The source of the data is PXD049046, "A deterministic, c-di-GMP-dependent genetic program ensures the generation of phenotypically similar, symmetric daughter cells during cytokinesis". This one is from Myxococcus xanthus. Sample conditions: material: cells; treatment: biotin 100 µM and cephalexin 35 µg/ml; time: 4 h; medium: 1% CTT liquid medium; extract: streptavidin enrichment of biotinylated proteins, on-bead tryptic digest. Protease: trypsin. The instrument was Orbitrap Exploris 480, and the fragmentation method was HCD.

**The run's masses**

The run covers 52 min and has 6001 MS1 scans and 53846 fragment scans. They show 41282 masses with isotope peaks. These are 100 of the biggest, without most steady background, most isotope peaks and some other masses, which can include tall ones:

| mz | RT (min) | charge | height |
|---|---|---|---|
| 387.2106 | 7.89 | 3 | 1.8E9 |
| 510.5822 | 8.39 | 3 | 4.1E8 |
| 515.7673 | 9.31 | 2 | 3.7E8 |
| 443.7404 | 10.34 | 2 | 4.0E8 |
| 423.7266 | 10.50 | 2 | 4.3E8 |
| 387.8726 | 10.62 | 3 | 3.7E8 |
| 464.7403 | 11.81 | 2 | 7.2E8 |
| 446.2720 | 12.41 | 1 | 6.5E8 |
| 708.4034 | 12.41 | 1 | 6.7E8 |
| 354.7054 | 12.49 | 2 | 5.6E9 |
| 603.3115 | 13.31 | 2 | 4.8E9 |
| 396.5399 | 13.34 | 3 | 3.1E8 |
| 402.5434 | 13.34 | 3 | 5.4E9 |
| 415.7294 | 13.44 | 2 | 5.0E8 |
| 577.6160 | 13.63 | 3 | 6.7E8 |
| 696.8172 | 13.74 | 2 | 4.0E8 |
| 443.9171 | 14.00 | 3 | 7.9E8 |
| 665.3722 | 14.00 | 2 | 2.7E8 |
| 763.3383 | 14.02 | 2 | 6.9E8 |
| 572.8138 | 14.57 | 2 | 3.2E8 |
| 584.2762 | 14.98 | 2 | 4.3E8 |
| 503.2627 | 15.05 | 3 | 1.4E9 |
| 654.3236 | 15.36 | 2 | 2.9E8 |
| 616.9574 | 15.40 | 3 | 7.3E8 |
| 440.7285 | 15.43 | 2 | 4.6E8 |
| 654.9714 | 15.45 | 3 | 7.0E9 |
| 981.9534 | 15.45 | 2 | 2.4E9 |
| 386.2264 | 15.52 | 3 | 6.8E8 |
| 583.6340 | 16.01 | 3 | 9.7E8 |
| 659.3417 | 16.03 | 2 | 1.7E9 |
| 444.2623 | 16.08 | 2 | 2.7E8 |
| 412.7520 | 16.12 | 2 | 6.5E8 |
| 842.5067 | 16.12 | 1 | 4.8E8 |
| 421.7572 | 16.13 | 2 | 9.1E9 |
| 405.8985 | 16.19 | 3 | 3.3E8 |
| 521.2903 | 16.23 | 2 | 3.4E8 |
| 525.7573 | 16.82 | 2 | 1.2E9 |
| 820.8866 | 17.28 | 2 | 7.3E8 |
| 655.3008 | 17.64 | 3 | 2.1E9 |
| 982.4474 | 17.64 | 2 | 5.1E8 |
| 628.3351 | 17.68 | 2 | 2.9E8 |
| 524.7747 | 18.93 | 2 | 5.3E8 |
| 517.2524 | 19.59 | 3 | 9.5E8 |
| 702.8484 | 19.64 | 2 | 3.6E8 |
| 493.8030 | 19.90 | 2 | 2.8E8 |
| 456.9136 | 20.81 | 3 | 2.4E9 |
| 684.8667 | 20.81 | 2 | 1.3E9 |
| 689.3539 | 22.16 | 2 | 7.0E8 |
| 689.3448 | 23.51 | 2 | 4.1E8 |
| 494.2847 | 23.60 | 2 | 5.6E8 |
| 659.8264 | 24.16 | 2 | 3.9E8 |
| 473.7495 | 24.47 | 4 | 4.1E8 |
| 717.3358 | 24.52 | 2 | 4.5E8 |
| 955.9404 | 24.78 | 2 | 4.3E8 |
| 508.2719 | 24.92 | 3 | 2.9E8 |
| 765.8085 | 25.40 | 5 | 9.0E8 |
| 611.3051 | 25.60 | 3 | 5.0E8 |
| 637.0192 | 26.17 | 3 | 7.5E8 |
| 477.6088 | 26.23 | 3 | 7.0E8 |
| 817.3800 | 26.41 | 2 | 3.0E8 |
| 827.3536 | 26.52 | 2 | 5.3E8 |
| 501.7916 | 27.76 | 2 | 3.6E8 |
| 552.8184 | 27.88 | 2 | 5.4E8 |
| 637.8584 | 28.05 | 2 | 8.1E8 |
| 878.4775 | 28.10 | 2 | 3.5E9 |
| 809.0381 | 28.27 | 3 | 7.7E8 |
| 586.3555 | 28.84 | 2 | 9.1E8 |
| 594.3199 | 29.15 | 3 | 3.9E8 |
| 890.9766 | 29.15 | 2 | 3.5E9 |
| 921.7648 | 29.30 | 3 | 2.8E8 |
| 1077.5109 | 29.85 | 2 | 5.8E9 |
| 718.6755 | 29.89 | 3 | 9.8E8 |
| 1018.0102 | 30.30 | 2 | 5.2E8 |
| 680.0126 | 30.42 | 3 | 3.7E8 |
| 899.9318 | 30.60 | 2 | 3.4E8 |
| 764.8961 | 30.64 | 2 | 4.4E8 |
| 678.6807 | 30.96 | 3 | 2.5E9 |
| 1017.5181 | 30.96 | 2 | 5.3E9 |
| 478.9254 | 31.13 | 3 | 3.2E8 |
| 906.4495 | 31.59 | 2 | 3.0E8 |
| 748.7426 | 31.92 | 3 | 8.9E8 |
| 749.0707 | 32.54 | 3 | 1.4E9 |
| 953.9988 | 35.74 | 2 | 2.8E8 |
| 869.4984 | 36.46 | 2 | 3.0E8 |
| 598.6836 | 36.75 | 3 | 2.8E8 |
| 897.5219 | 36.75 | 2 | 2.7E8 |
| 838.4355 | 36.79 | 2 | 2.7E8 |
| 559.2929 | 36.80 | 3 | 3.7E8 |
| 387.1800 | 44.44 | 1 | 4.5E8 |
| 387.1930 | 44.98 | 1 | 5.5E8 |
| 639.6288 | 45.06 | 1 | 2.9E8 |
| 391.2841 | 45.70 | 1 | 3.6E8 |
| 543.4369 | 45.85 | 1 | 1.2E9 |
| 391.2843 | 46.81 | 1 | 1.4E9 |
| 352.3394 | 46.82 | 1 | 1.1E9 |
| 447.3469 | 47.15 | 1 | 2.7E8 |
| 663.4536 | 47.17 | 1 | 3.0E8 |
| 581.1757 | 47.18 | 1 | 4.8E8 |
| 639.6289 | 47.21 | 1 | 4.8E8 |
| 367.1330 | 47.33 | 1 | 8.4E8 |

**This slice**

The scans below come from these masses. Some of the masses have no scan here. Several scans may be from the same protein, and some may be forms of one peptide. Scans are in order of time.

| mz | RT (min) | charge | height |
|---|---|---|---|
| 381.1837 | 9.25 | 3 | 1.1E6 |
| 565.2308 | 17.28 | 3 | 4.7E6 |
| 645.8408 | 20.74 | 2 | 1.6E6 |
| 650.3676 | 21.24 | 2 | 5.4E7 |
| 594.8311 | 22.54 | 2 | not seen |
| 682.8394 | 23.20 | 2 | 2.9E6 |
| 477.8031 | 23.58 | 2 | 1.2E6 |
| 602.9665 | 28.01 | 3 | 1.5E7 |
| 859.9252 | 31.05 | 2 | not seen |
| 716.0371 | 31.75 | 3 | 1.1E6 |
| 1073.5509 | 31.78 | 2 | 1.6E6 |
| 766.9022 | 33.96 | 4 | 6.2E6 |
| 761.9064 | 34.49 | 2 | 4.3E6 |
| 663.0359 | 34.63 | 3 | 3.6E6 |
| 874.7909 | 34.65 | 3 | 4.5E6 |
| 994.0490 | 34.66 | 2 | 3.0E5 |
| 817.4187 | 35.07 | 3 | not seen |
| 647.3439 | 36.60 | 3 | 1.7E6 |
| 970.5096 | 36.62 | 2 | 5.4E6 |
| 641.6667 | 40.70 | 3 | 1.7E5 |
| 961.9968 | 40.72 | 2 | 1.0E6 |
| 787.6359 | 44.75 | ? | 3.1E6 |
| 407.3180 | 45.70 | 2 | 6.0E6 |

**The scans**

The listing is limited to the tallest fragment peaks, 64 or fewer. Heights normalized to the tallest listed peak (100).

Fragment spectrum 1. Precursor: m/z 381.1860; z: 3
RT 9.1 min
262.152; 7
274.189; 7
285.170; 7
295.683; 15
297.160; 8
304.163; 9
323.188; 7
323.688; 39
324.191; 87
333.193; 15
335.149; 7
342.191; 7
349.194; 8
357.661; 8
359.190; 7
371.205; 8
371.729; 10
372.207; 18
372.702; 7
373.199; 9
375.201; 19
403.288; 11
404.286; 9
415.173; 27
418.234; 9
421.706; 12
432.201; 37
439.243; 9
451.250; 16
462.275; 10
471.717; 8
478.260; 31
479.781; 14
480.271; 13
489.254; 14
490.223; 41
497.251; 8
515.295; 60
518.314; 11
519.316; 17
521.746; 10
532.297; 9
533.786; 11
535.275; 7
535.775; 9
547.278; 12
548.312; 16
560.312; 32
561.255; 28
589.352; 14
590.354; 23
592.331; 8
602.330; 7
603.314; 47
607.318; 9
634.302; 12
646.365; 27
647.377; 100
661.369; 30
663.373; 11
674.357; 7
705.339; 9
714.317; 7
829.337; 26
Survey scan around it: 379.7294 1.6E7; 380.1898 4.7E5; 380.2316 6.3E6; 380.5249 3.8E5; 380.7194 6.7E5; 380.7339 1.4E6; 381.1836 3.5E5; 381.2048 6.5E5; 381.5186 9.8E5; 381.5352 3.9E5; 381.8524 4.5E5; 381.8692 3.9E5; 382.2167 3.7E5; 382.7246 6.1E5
Best candidate: no peptide assigned

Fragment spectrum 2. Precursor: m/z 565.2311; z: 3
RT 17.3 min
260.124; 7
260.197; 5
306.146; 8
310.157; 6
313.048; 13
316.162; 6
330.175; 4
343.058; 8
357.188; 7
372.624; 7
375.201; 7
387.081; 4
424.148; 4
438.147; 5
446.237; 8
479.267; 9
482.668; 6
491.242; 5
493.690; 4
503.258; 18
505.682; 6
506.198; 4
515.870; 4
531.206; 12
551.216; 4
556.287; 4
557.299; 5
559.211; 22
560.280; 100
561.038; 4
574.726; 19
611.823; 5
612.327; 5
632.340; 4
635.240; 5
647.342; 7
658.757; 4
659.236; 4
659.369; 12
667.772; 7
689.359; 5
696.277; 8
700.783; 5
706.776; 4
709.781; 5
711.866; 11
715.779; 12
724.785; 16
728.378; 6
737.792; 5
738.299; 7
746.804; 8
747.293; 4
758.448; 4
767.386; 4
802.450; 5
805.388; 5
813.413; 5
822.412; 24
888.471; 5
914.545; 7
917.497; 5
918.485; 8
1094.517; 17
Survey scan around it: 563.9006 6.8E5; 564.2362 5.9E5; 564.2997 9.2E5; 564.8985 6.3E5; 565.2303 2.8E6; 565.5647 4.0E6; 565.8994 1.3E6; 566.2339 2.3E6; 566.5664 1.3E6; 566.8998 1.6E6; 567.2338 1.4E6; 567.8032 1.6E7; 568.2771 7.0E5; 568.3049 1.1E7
Best candidate: no confident match

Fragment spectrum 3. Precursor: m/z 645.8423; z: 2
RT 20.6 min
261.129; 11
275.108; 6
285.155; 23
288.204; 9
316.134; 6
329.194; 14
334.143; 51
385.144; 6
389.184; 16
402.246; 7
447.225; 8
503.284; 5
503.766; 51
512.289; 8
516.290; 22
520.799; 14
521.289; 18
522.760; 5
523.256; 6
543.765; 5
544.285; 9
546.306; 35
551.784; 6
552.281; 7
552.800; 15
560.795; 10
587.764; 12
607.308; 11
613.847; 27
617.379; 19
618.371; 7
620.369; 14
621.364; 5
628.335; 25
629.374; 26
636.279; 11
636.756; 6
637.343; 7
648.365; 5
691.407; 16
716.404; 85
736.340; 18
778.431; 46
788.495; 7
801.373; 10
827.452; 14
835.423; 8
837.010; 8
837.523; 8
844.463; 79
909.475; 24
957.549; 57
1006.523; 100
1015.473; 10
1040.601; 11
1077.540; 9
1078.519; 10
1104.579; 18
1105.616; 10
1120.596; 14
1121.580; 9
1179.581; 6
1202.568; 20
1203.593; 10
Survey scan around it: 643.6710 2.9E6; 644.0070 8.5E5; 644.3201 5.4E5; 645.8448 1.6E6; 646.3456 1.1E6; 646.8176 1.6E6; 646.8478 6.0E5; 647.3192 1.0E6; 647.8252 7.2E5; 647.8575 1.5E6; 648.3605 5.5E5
Best candidate: VANPMSAVTSSVK 99%
From: fructose-bisphosphate aldolase (MXAN_3743, Q1D5Z8)
Fragment matches: y5 at 521.289; y6 at 620.369; y7 at 691.407; y8 at 778.431; y9 at 909.475; y10 at 1006.523; y10²⁺ at 503.766; y11²⁺ at 560.795; b3 at 285.155; y5-H2O at 503.284; y11-H2O²⁺ at 551.784; y11-NH3²⁺ at 552.281; int PMS at 316.134; int MSAV at 389.184

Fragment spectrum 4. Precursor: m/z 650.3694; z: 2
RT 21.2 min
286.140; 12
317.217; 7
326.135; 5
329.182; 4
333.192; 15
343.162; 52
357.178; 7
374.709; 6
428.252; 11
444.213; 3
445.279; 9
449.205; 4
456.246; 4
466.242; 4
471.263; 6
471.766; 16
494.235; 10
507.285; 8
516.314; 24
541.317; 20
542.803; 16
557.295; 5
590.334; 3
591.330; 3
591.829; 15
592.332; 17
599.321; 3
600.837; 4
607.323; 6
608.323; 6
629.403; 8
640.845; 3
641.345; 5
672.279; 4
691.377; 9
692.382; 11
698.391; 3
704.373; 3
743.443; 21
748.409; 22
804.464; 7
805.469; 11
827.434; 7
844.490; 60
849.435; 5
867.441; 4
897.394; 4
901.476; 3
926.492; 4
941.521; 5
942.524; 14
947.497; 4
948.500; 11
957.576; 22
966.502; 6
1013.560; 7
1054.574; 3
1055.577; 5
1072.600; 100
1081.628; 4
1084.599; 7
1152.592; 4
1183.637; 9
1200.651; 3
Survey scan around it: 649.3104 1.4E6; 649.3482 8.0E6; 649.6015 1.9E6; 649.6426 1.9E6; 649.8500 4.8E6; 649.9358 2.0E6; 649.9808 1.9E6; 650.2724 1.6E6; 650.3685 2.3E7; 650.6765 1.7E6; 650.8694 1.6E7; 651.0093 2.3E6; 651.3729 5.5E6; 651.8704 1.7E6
Best candidate: VQDITNIAQAVK 99%
From: Uncharacterized protein (BHS09_37015, A0AAE6KWK9)
Fragment matches: y3 at 317.217; y4 at 445.279; y5 at 516.314; y6 at 629.403; y7 at 743.443; y8 at 844.490; y9 at 957.576; y10 at 1072.600; y11 at 1200.651; y11²⁺ at 600.837; b3 at 343.162; b4 at 456.246; b5 at 557.295; y4-NH3 at 428.252; y10-NH3 at 1055.577; y11-NH3 at 1183.637; y11-H2O²⁺ at 591.829; b3-NH3 at 326.135; b9-NH3 at 966.502; int ITN at 329.182; int QDI at 357.178; int DITN at 444.213; y11-H2O²⁺ iso1 at 592.332

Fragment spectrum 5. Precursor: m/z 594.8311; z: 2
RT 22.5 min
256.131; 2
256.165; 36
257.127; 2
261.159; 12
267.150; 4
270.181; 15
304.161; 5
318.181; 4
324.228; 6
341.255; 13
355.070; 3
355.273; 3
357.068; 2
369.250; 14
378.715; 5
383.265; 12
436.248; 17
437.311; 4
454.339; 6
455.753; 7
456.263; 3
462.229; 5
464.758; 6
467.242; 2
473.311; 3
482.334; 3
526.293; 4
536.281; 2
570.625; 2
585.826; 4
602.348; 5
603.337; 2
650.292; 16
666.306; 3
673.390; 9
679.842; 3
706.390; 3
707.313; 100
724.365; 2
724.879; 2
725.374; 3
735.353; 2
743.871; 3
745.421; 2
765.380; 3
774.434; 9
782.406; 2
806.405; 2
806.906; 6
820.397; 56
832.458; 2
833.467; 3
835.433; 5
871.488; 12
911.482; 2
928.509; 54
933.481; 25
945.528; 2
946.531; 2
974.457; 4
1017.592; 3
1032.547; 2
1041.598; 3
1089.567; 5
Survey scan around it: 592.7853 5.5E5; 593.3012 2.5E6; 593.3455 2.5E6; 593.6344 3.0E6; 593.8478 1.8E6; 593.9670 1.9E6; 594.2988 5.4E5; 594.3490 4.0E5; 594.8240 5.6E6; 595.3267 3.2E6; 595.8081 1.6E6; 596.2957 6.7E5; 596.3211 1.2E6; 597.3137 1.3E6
Best candidate: FLGPTAENLVK 90%
From: Uncharacterized protein (BHS09_37015, A0AAE6KWK9)
Fragment matches: y4 at 473.311; y5 at 602.348; y6 at 673.390; y7 at 774.434; y8 at 871.488; y8²⁺ at 436.248; y9 at 928.509; y9²⁺ at 464.758; y10 at 1041.598; b2 at 261.159; b3 at 318.181; y3-H2O at 341.255; y7-H2O²⁺ at 378.715; y9-NH3 at 911.482; y9-H2O²⁺ at 455.753; prec-H2O²⁺ at 585.826; int GPT at 256.131
Probably mixed in: VGVLLGGMSAER, 2+, precursor 594.82. Ions: b3 at 256.165; y2 at 304.161; b4 at 369.250; y4 at 462.229; b5 at 482.334; y6 at 650.292; y7 at 707.313; y8 at 820.397; y9 at 933.481; y10 at 1032.547; y11 at 1089.567

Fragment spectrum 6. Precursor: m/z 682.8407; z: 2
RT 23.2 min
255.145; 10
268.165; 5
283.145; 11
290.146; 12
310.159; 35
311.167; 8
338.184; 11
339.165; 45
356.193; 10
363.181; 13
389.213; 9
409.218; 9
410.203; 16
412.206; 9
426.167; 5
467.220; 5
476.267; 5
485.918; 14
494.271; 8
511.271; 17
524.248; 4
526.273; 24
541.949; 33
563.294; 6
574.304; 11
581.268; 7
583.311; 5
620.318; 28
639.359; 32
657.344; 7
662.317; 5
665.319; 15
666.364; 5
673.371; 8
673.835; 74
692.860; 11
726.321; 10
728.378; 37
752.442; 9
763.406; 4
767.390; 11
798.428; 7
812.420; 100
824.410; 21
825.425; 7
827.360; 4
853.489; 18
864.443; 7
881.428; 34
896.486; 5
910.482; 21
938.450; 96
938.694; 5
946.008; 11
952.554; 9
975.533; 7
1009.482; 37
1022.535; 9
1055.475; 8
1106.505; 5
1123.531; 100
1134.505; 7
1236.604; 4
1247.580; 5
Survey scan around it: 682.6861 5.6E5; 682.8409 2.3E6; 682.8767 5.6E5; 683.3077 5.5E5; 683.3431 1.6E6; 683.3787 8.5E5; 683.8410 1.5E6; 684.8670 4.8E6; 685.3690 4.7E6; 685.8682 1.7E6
Best candidate: QINAGGGFGSIMGR 99%
From: fructose-bisphosphate aldolase (MXAN_3743, Q1D5Z8)
Fragment matches: y3 at 363.181; y4 at 476.267; y5 at 563.294; y6 at 620.318; y7 at 767.390; y8 at 824.410; y9 at 881.428; y10 at 938.450; y11 at 1009.482; y12 at 1123.531; y13 at 1236.604; b3 at 356.193; y12-NH3 at 1106.505; b3-H2O at 338.184; b3-NH3 at 339.165; b4-H2O at 409.218; b4-NH3 at 410.203; b5-NH3 at 467.220; b6-NH3 at 524.248; b7-NH3 at 581.268; prec-H2O²⁺ at 673.835

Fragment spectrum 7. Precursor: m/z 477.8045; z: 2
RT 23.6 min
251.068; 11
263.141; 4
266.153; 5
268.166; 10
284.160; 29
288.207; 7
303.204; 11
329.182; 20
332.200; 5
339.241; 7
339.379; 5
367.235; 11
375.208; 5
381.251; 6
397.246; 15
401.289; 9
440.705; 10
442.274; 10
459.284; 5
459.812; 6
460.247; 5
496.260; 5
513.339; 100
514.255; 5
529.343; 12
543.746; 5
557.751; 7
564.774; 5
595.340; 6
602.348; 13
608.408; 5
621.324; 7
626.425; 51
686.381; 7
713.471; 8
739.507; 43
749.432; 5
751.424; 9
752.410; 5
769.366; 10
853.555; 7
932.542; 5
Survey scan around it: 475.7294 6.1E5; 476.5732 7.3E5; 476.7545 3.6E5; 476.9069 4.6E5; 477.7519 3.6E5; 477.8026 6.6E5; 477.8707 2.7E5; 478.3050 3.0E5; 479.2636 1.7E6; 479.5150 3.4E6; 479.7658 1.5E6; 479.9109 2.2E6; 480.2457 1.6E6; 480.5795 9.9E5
Best candidate: TNILPLGVK 99%
From: histidine kinase (MXAN_4640, Q1D3G7)
Fragment matches: y3 at 303.204; y5 at 513.339; y6 at 626.425; y7 at 739.507; y8 at 853.555; b3 at 329.182; b4 at 442.274; int PLG at 268.166; int PLGV at 367.235; int LPLG at 381.251

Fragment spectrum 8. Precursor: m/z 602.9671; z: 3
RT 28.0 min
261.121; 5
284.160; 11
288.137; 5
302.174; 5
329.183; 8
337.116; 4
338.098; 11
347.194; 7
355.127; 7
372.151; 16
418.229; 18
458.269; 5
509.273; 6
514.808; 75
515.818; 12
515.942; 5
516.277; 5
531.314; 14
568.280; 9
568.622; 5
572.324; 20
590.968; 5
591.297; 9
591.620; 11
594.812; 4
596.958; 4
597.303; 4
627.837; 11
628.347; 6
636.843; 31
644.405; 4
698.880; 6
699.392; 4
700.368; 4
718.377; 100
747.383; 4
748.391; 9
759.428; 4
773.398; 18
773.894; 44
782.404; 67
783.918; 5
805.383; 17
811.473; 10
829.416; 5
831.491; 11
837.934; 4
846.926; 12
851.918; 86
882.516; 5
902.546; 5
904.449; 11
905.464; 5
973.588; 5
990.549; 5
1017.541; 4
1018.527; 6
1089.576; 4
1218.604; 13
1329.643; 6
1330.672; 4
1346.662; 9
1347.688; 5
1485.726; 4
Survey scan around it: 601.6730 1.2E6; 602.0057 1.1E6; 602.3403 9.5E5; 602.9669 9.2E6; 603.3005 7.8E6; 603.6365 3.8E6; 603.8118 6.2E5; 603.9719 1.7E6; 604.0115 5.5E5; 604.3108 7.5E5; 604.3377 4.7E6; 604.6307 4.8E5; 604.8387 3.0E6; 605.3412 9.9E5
Best candidate: NEQYEDLRDIIAEAK 99%
From: fructose-bisphosphate aldolase (MXAN_3743, Q1D5Z8)
Fragment matches: y3 at 347.194; y4 at 418.229; y5 at 531.314; y6 at 644.405; y7 at 759.428; y8²⁺ at 458.269; y9²⁺ at 514.808; y10²⁺ at 572.324; y11²⁺ at 636.843; y12²⁺ at 718.377; y13²⁺ at 782.404; y14²⁺ at 846.926; b3 at 372.151; y3-H2O at 329.183; y11-H2O²⁺ at 627.837; y13-H2O²⁺ at 773.398; y13-NH3²⁺ at 773.894; b3-NH3 at 355.127; prec-H2O³⁺ at 596.958

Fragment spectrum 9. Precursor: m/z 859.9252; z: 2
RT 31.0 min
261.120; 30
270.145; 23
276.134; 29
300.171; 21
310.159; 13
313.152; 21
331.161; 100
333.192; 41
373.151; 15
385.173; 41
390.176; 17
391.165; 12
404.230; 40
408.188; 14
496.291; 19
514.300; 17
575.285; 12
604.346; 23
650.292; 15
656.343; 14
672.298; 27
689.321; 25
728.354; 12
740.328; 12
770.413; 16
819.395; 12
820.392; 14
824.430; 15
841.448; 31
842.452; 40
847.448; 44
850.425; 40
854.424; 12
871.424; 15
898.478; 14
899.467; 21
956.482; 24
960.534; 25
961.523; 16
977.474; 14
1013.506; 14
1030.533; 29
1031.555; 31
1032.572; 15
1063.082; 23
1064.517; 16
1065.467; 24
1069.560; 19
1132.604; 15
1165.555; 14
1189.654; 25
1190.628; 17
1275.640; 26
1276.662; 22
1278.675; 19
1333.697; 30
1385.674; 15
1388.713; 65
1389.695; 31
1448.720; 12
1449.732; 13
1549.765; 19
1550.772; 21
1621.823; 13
Best candidate: VGAFAENPLGLQNFQN 90%
From: Uncharacterized protein (BHS09_37015, A0AAE6KWK9)
Fragment matches: y2 at 261.120; y3 at 408.188; y5 at 650.292; y7 at 820.392; y9 at 1030.533; b6 at 575.285; b7 at 689.321; b9 at 899.467; b10 at 956.482; b11 at 1069.560; y3-H2O at 390.176; y3-NH3 at 391.165; y9-NH3 at 1013.506; b7-NH3 at 672.298

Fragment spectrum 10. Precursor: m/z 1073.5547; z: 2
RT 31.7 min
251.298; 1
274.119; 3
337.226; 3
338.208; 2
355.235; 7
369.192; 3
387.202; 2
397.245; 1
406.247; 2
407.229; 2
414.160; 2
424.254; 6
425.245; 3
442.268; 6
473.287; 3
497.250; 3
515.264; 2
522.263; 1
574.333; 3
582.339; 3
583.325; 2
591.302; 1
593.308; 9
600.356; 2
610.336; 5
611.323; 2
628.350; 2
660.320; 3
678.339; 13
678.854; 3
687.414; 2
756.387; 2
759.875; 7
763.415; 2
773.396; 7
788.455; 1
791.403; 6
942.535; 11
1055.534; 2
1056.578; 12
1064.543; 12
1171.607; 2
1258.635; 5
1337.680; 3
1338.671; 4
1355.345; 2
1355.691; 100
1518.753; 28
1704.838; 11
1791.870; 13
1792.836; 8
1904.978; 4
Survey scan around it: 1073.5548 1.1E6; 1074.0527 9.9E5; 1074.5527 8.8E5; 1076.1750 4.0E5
Best candidate: QILSWYPSDNPGTLTNLAR 99%
From: fructose-bisphosphate aldolase (MXAN_3743, Q1D5Z8)
Fragment matches: y4 at 473.287; y5 at 574.333; y6 at 687.414; y7 at 788.455; y9 at 942.535; y10 at 1056.578; y11 at 1171.607; y12 at 1258.635; y13 at 1355.691; y13²⁺ at 678.339; y14 at 1518.753; y14²⁺ at 759.875; y15 at 1704.838; y16 at 1791.870; y17 at 1904.978; b3 at 355.235; b4 at 442.268; b5 at 628.350; b6 at 791.403; y13-H2O at 1337.680; y13-NH3 at 1338.671; b3-H2O at 337.226; b3-NH3 at 338.208; b4-H2O at 424.254; b4-NH3 at 425.245; b5-H2O at 610.336; b5-NH3 at 611.323; b6-H2O at 773.396; a6 at 763.415; prec-H2O²⁺ at 1064.543; int SW at 274.119; int LSW-H2O at 369.192; int LSW at 387.202; int PSDN at 414.160

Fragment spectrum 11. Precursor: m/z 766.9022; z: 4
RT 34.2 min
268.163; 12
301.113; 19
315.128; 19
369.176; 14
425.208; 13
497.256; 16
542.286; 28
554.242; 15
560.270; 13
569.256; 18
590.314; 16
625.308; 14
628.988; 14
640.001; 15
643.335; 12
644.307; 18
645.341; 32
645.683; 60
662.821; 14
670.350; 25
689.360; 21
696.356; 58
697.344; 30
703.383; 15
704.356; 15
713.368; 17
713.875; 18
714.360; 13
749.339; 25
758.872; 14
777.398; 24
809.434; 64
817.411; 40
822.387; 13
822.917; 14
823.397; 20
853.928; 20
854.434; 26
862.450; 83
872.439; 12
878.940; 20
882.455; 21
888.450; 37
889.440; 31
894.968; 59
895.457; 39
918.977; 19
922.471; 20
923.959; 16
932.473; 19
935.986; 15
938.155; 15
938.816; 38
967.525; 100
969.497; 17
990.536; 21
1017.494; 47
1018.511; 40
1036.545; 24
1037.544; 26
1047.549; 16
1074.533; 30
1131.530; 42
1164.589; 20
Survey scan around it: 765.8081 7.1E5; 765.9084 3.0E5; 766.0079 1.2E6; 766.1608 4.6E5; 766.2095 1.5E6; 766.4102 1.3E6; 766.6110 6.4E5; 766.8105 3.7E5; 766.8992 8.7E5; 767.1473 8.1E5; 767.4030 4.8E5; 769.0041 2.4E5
Best candidate: GAADKVGAFAENPLGLQNFQNIIAQNHAR 90%
From: Uncharacterized protein (BHS09_37015, A0AAE6KWK9)
Fragment matches: y4 at 497.256; y5 at 625.308; y6 at 696.356; y7 at 809.434; y9 at 1036.545; y12²⁺ at 713.368; y13²⁺ at 777.398; y15²⁺ at 862.450; y17²⁺ at 967.525; y17³⁺ at 645.341; b4 at 315.128; b6 at 542.286; b8 at 670.350; b9 at 817.411; b10 at 888.450; b11 at 1017.494; b12 at 1131.530; y15-NH3²⁺ at 853.928; b5-H2O at 425.208; b14-NH3²⁺ at 662.821; int PLG at 268.163; y12²⁺ iso1 at 713.875; y15-NH3²⁺ iso1 at 854.434; y9 iso1 at 1037.544

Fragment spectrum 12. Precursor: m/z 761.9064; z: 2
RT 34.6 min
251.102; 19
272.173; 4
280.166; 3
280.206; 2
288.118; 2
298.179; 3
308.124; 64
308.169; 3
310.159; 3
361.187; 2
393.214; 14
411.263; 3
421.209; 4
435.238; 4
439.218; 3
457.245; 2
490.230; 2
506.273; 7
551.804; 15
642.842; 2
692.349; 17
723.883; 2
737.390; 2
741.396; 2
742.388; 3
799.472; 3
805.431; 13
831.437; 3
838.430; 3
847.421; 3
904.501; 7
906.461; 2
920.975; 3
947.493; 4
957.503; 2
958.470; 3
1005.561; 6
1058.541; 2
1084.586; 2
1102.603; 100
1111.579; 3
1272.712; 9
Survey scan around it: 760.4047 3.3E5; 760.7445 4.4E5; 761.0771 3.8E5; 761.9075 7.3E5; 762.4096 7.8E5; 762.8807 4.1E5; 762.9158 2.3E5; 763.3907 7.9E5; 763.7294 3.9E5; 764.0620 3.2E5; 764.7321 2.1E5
Best candidate: SYGLPTVLWAYPR 99%
From: fructose-bisphosphate aldolase (MXAN_3743, Q1D5Z8)
Fragment matches: y2 at 272.173; y3 at 435.238; y4 at 506.273; y5 at 692.349; y6 at 805.431; y7 at 904.501; y8 at 1005.561; y9 at 1102.603; y9²⁺ at 551.804; y11 at 1272.712; b2 at 251.102; b3 at 308.124; b4 at 421.209; y9-H2O at 1084.586; a4 at 393.214; int LPTV at 411.263

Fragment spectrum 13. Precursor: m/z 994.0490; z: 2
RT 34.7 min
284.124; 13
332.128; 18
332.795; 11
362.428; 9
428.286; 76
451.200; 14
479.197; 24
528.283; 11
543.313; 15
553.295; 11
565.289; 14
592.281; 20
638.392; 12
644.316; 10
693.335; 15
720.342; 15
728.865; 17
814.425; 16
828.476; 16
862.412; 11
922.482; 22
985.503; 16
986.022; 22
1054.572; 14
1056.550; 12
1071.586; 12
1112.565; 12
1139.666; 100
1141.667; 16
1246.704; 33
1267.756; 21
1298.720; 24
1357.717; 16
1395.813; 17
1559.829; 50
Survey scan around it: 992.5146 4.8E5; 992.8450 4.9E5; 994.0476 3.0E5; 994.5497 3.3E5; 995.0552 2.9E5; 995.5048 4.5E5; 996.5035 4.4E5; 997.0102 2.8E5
Best candidate: AMEFLQKPLSSLVDPIAK 90%
From: Uncharacterized protein (BHS09_37015, A0AAE6KWK9)
Fragment matches: y4 at 428.286; y5 at 543.313; y11 at 1139.666; y12 at 1267.756; y13 at 1395.813; y15²⁺ at 828.476; b3 at 332.128; b4 at 479.197; b5 at 592.281; b6 at 720.342; b14 at 1559.829; a4 at 451.200

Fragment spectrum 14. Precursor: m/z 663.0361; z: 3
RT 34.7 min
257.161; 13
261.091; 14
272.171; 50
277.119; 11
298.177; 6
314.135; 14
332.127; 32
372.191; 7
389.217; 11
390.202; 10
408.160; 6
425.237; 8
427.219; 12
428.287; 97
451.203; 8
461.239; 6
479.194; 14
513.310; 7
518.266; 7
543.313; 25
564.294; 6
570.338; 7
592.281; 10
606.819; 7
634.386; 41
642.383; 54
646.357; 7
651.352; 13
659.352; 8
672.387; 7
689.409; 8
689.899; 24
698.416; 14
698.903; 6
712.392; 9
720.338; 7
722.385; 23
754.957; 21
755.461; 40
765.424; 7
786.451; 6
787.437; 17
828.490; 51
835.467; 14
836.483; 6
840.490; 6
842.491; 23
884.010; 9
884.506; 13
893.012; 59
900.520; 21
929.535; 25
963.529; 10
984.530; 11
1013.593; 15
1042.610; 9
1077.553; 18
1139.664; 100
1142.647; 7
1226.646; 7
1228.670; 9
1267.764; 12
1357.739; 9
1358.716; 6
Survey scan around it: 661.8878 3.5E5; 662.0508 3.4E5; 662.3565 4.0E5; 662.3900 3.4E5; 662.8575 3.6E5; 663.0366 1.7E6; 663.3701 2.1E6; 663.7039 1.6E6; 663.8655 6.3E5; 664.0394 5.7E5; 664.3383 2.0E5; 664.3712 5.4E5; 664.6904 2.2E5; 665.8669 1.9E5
Same neutral mass as scan 13, in a different charge state and at about the same time. Recurring here: that scan's b4, b5, b6, y4, y5, y11, y12 and y15²⁺.
Best candidate: AMEFLQKPLSSLVDPIAK 99%
From: Uncharacterized protein (BHS09_37015, A0AAE6KWK9)
Fragment matches: y4 at 428.287; y5 at 543.313; y6 at 642.383; y7 at 755.461; y8 at 842.491; y9 at 929.535; y10 at 1042.610; y11 at 1139.664; y11²⁺ at 570.338; y12 at 1267.764; y12²⁺ at 634.386; y13²⁺ at 698.416; y14²⁺ at 754.957; y15²⁺ at 828.490; y16²⁺ at 893.012; b3 at 332.127; b4 at 479.194; b5 at 592.281; b6 at 720.338; y13-H2O²⁺ at 689.409; y13-NH3²⁺ at 689.899; y16-H2O²⁺ at 884.010; y16-NH3²⁺ at 884.506; b10-H2O²⁺ at 564.294; a4 at 451.203; int QK at 257.161; int ME at 261.091; int EF at 277.119; int PLS at 298.177; int EFL-H2O at 372.191; int FLQ at 389.217; int EFL at 390.202; int MEF at 408.160; int LVDP at 425.237

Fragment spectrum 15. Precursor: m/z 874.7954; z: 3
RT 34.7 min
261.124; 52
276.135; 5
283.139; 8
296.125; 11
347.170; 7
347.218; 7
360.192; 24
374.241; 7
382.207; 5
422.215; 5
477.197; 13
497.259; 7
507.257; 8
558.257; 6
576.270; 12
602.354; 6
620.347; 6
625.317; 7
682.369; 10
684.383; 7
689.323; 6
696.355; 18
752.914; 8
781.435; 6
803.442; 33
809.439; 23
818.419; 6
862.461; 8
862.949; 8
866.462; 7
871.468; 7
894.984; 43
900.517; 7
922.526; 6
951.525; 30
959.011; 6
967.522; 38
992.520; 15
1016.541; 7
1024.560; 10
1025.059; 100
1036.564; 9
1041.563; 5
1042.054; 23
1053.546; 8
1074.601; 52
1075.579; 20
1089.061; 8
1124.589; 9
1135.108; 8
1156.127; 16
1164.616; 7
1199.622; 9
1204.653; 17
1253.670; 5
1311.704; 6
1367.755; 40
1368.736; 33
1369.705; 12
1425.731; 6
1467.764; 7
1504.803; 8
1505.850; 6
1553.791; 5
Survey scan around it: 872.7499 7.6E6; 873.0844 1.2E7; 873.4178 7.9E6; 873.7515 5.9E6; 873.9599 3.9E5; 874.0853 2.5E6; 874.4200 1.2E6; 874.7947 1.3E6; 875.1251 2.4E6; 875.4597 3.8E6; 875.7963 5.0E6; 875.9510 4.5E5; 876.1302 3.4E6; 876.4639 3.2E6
Compared with scan 11, this peptide measures about 442.22 Da lighter. Recurring here: that scan's y4, y5, y6, y7, y9, y15²⁺ and y17²⁺. Shifted by that mass: that scan's b12 to 689.323 (b7 here).
Best candidate: VGAFAENPLGLQNFQNIIAQNHAR 90%
From: Uncharacterized protein (BHS09_37015, A0AAE6KWK9)
Fragment matches: y4 at 497.259; y5 at 625.317; y6 at 696.355; y7 at 809.439; y8 at 922.526; y9 at 1036.564; y10 at 1164.616; y11 at 1311.704; y12 at 1425.731; y13 at 1553.791; y15²⁺ at 862.461; y17²⁺ at 967.522; y18²⁺ at 1024.560; y19²⁺ at 1089.061; y20²⁺ at 1124.589; b7 at 689.323; y17-NH3²⁺ at 959.011

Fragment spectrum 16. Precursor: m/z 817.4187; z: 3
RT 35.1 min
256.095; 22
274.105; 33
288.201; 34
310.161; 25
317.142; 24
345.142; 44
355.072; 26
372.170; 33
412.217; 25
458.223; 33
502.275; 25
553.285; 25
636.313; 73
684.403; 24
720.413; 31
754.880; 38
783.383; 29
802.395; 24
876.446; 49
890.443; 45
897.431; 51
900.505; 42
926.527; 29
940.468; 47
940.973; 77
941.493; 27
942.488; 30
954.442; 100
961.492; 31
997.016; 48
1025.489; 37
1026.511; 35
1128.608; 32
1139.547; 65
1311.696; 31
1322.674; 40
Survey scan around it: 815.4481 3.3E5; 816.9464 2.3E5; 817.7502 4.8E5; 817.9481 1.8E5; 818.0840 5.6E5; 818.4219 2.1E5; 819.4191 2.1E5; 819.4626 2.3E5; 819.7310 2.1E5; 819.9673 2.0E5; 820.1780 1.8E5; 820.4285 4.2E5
Best candidate: GTDALLEEIKQINAGGGFGSIM[Oxidation]GR 90%
From: fructose-bisphosphate aldolase (MXAN_3743, Q1D5Z8)
Fragment matches: y6 at 636.313; y7 at 783.383; y9 at 897.431; y10 at 954.442; y11 at 1025.489; y12 at 1139.547; y15²⁺ at 754.880; y18²⁺ at 940.468; y19²⁺ at 997.016; b3 at 274.105; b4 at 345.142; b5 at 458.223; b9 at 942.488; b12 at 1311.696; y11-CH4SO at 961.492; b3-H2O at 256.095; y18²⁺ iso1 at 940.973

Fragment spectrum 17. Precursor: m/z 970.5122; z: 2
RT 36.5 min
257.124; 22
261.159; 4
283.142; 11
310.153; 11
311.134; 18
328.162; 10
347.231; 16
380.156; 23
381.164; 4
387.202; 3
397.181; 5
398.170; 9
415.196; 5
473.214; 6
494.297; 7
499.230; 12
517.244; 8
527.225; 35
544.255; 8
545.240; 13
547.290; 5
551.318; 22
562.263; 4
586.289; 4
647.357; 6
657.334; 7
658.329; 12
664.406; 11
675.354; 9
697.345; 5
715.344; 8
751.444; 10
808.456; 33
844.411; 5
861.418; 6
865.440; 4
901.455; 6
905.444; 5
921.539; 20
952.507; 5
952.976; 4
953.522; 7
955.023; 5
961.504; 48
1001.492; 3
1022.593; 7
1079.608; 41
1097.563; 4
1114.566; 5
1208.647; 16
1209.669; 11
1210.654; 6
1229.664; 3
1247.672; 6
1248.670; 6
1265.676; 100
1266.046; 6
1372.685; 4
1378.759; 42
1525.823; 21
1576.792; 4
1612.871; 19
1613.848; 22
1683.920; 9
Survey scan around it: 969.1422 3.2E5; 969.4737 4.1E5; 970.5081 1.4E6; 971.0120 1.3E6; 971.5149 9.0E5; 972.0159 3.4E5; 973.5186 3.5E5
Best candidate: QGAASFLGEGTLGSLGFLSK 99%
From: Uncharacterized protein (BHS09_37015, A0AAE6KWK9)
Fragment matches: y3 at 347.231; y4 at 494.297; y5 at 551.318; y6 at 664.406; y7 at 751.444; y8 at 808.456; y9 at 921.539; y10 at 1022.593; y11 at 1079.608; y12 at 1208.647; y13 at 1265.676; y14 at 1378.759; y15 at 1525.823; y16 at 1612.871; y17 at 1683.920; b3 at 257.124; b4 at 328.162; b5 at 415.196; b6 at 562.263; b7 at 675.354; b9 at 861.418; y13-H2O at 1247.672; y13-NH3 at 1248.670; b4-H2O at 310.153; b4-NH3 at 311.134; b5-H2O at 397.181; b5-NH3 at 398.170; b6-H2O at 544.255; b6-NH3 at 545.240; b7-H2O at 657.334; b7-NH3 at 658.329; b8-NH3 at 715.344; b12-H2O at 1114.566; b15-NH3 at 1372.685; b17-NH3 at 1576.792; a5 at 387.202; prec-H2O²⁺ at 961.504; int FL at 261.159

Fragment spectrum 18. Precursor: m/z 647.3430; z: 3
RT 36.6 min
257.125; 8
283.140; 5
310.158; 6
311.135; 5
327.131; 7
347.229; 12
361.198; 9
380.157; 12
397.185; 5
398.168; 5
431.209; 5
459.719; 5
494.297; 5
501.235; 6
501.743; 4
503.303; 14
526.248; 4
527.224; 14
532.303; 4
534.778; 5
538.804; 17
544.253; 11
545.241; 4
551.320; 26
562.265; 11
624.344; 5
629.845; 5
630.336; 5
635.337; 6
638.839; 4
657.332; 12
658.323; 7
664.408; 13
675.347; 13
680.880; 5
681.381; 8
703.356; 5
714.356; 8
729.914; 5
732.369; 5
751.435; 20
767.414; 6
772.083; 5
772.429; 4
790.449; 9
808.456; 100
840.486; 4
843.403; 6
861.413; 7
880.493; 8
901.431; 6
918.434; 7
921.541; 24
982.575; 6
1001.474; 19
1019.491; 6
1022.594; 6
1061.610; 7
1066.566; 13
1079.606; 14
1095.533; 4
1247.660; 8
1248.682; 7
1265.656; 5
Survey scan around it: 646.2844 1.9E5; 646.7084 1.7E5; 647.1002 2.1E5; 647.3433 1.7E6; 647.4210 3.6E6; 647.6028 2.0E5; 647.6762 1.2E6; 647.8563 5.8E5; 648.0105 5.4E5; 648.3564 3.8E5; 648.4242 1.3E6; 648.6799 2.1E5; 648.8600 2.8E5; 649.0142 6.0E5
Same neutral mass as scan 17, in a different charge state and at about the same time. The peaks in common include that scan's y4, y5, y6, y7, y8, y9, y10 and y11.
Best candidate: QGAASFLGEGTLGSLGFLSK 99%
From: Uncharacterized protein (BHS09_37015, A0AAE6KWK9)
Fragment matches: y3 at 347.229; y4 at 494.297; y5 at 551.320; y6 at 664.408; y7 at 751.435; y8 at 808.456; y9 at 921.541; y10 at 1022.594; y11 at 1079.606; b3 at 257.125; b6 at 562.265; b7 at 675.347; b8 at 732.369; b9 at 861.413; b10 at 918.434; b11 at 1019.491; y8-H2O at 790.449; y11-H2O at 1061.610; y13-H2O at 1247.660; y14-H2O²⁺ at 680.880; b4-NH3 at 311.135; b5-H2O at 397.185; b5-NH3 at 398.168; b6-H2O at 544.253; b6-NH3 at 545.241; b7-H2O at 657.332; b7-NH3 at 658.323; b8-H2O at 714.356; b9-H2O at 843.403; b11-H2O at 1001.474; y14-H2O²⁺ iso1 at 681.381

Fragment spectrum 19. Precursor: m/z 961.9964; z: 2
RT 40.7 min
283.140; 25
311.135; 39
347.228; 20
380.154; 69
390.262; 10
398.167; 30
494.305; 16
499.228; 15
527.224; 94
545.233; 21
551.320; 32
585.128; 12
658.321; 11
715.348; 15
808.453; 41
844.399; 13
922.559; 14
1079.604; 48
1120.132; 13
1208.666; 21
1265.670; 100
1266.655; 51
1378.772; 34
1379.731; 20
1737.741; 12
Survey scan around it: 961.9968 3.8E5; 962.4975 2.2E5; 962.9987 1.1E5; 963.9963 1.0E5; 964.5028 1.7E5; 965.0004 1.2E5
Against scan 18, this peptide measures about 17.03 Da lighter. Shared peaks include scan 18's y3, y4, y5, y8 and y11. Moved by the same mass: scan 18's b6 to 545.233, b7 to 658.321, b8 to 715.348, b9 to 844.399.
Best candidate: [Gln->pyro-Glu]-QGAASFLGEGTLGSLGFLSK 99%
From: Uncharacterized protein (BHS09_37015, A0AAE6KWK9)
Fragment matches: y3 at 347.228; y4 at 494.305; y5 at 551.320; y8 at 808.453; y11 at 1079.604; y12 at 1208.666; y13 at 1265.670; y14 at 1378.772; b4 at 311.135; b5 at 398.167; b6 at 545.233; b7 at 658.321; b8 at 715.348; b9 at 844.399; b5-H2O at 380.154; b6-H2O at 527.224; a4 at 283.140

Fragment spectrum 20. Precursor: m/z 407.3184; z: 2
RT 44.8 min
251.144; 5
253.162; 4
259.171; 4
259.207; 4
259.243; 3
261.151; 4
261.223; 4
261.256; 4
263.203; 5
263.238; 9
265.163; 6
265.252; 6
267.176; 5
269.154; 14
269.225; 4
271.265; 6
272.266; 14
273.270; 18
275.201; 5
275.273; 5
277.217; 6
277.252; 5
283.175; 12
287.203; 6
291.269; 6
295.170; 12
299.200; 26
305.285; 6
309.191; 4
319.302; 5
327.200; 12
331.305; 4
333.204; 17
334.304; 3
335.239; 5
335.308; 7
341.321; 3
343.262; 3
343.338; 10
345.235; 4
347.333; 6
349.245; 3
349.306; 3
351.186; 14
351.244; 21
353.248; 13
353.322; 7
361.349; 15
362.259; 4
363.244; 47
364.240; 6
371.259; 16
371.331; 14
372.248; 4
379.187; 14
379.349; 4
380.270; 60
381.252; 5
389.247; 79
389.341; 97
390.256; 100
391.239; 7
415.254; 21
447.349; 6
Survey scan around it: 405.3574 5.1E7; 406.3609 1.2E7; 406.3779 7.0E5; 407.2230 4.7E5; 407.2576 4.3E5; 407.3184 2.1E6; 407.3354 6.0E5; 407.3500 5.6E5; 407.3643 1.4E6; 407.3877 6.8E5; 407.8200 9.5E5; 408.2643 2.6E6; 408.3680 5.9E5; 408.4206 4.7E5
Best candidate: no reliable match

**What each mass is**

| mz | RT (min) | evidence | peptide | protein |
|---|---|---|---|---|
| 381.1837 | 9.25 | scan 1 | unassigned | - |
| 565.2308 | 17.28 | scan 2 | unassigned | - |
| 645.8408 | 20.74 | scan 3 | VANPMSAVTSSVK | fructose-bisphosphate aldolase (Q1D5Z8) |
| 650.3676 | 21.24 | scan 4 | VQDITNIAQAVK | Uncharacterized protein (A0AAE6KWK9) |
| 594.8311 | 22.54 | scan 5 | FLGPTAENLVK | Uncharacterized protein (A0AAE6KWK9) |
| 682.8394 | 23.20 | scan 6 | QINAGGGFGSIMGR | fructose-bisphosphate aldolase (Q1D5Z8) |
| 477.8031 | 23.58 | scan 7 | TNILPLGVK | histidine kinase (Q1D3G7) |
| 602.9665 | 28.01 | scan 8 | NEQYEDLRDIIAEAK | fructose-bisphosphate aldolase (Q1D5Z8) |
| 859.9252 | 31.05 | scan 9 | VGAFAENPLGLQNFQN | Uncharacterized protein (A0AAE6KWK9) |
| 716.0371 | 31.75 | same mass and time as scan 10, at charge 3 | QILSWYPSDNPGTLTNLAR | fructose-bisphosphate aldolase (Q1D5Z8) |
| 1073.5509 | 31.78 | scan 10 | QILSWYPSDNPGTLTNLAR | fructose-bisphosphate aldolase (Q1D5Z8) |
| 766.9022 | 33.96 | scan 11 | GAADKVGAFAENPLGLQNFQNIIAQNHAR | Uncharacterized protein (A0AAE6KWK9) |
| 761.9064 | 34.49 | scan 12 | SYGLPTVLWAYPR | fructose-bisphosphate aldolase (Q1D5Z8) |
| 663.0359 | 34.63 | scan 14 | AMEFLQKPLSSLVDPIAK | Uncharacterized protein (A0AAE6KWK9) |
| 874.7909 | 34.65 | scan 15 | VGAFAENPLGLQNFQNIIAQNHAR | Uncharacterized protein (A0AAE6KWK9) |
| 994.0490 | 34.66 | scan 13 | AMEFLQKPLSSLVDPIAK | Uncharacterized protein (A0AAE6KWK9) |
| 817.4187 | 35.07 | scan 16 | GTDALLEEIKQINAGGGFGSIM[Oxidation]GR | fructose-bisphosphate aldolase (Q1D5Z8) |
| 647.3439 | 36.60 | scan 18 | QGAASFLGEGTLGSLGFLSK | Uncharacterized protein (A0AAE6KWK9) |
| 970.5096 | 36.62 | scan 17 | QGAASFLGEGTLGSLGFLSK | Uncharacterized protein (A0AAE6KWK9) |
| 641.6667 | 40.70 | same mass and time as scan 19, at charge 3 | [Gln->pyro-Glu]-QGAASFLGEGTLGSLGFLSK | Uncharacterized protein (A0AAE6KWK9) |
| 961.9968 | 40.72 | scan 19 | [Gln->pyro-Glu]-QGAASFLGEGTLGSLGFLSK | Uncharacterized protein (A0AAE6KWK9) |
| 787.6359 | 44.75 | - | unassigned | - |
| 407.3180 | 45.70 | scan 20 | unassigned | - |

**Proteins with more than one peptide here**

- Scans 3, 6, 8, 10, 12 and 16: 6 peptides of fructose-bisphosphate aldolase (MXAN_3743, Q1D5Z8). These scans cover residues 26-44, 131-143, 165-192 and 276-299 of its 324 residues.
- Scans 4, 5, 9, 11, 13, 14, 15, 17, 18 and 19: 7 peptides of Uncharacterized protein (BHS09_37015, A0AAE6KWK9). These scans cover residues 32-49, 64-94 and 99-139 of its 142 residues.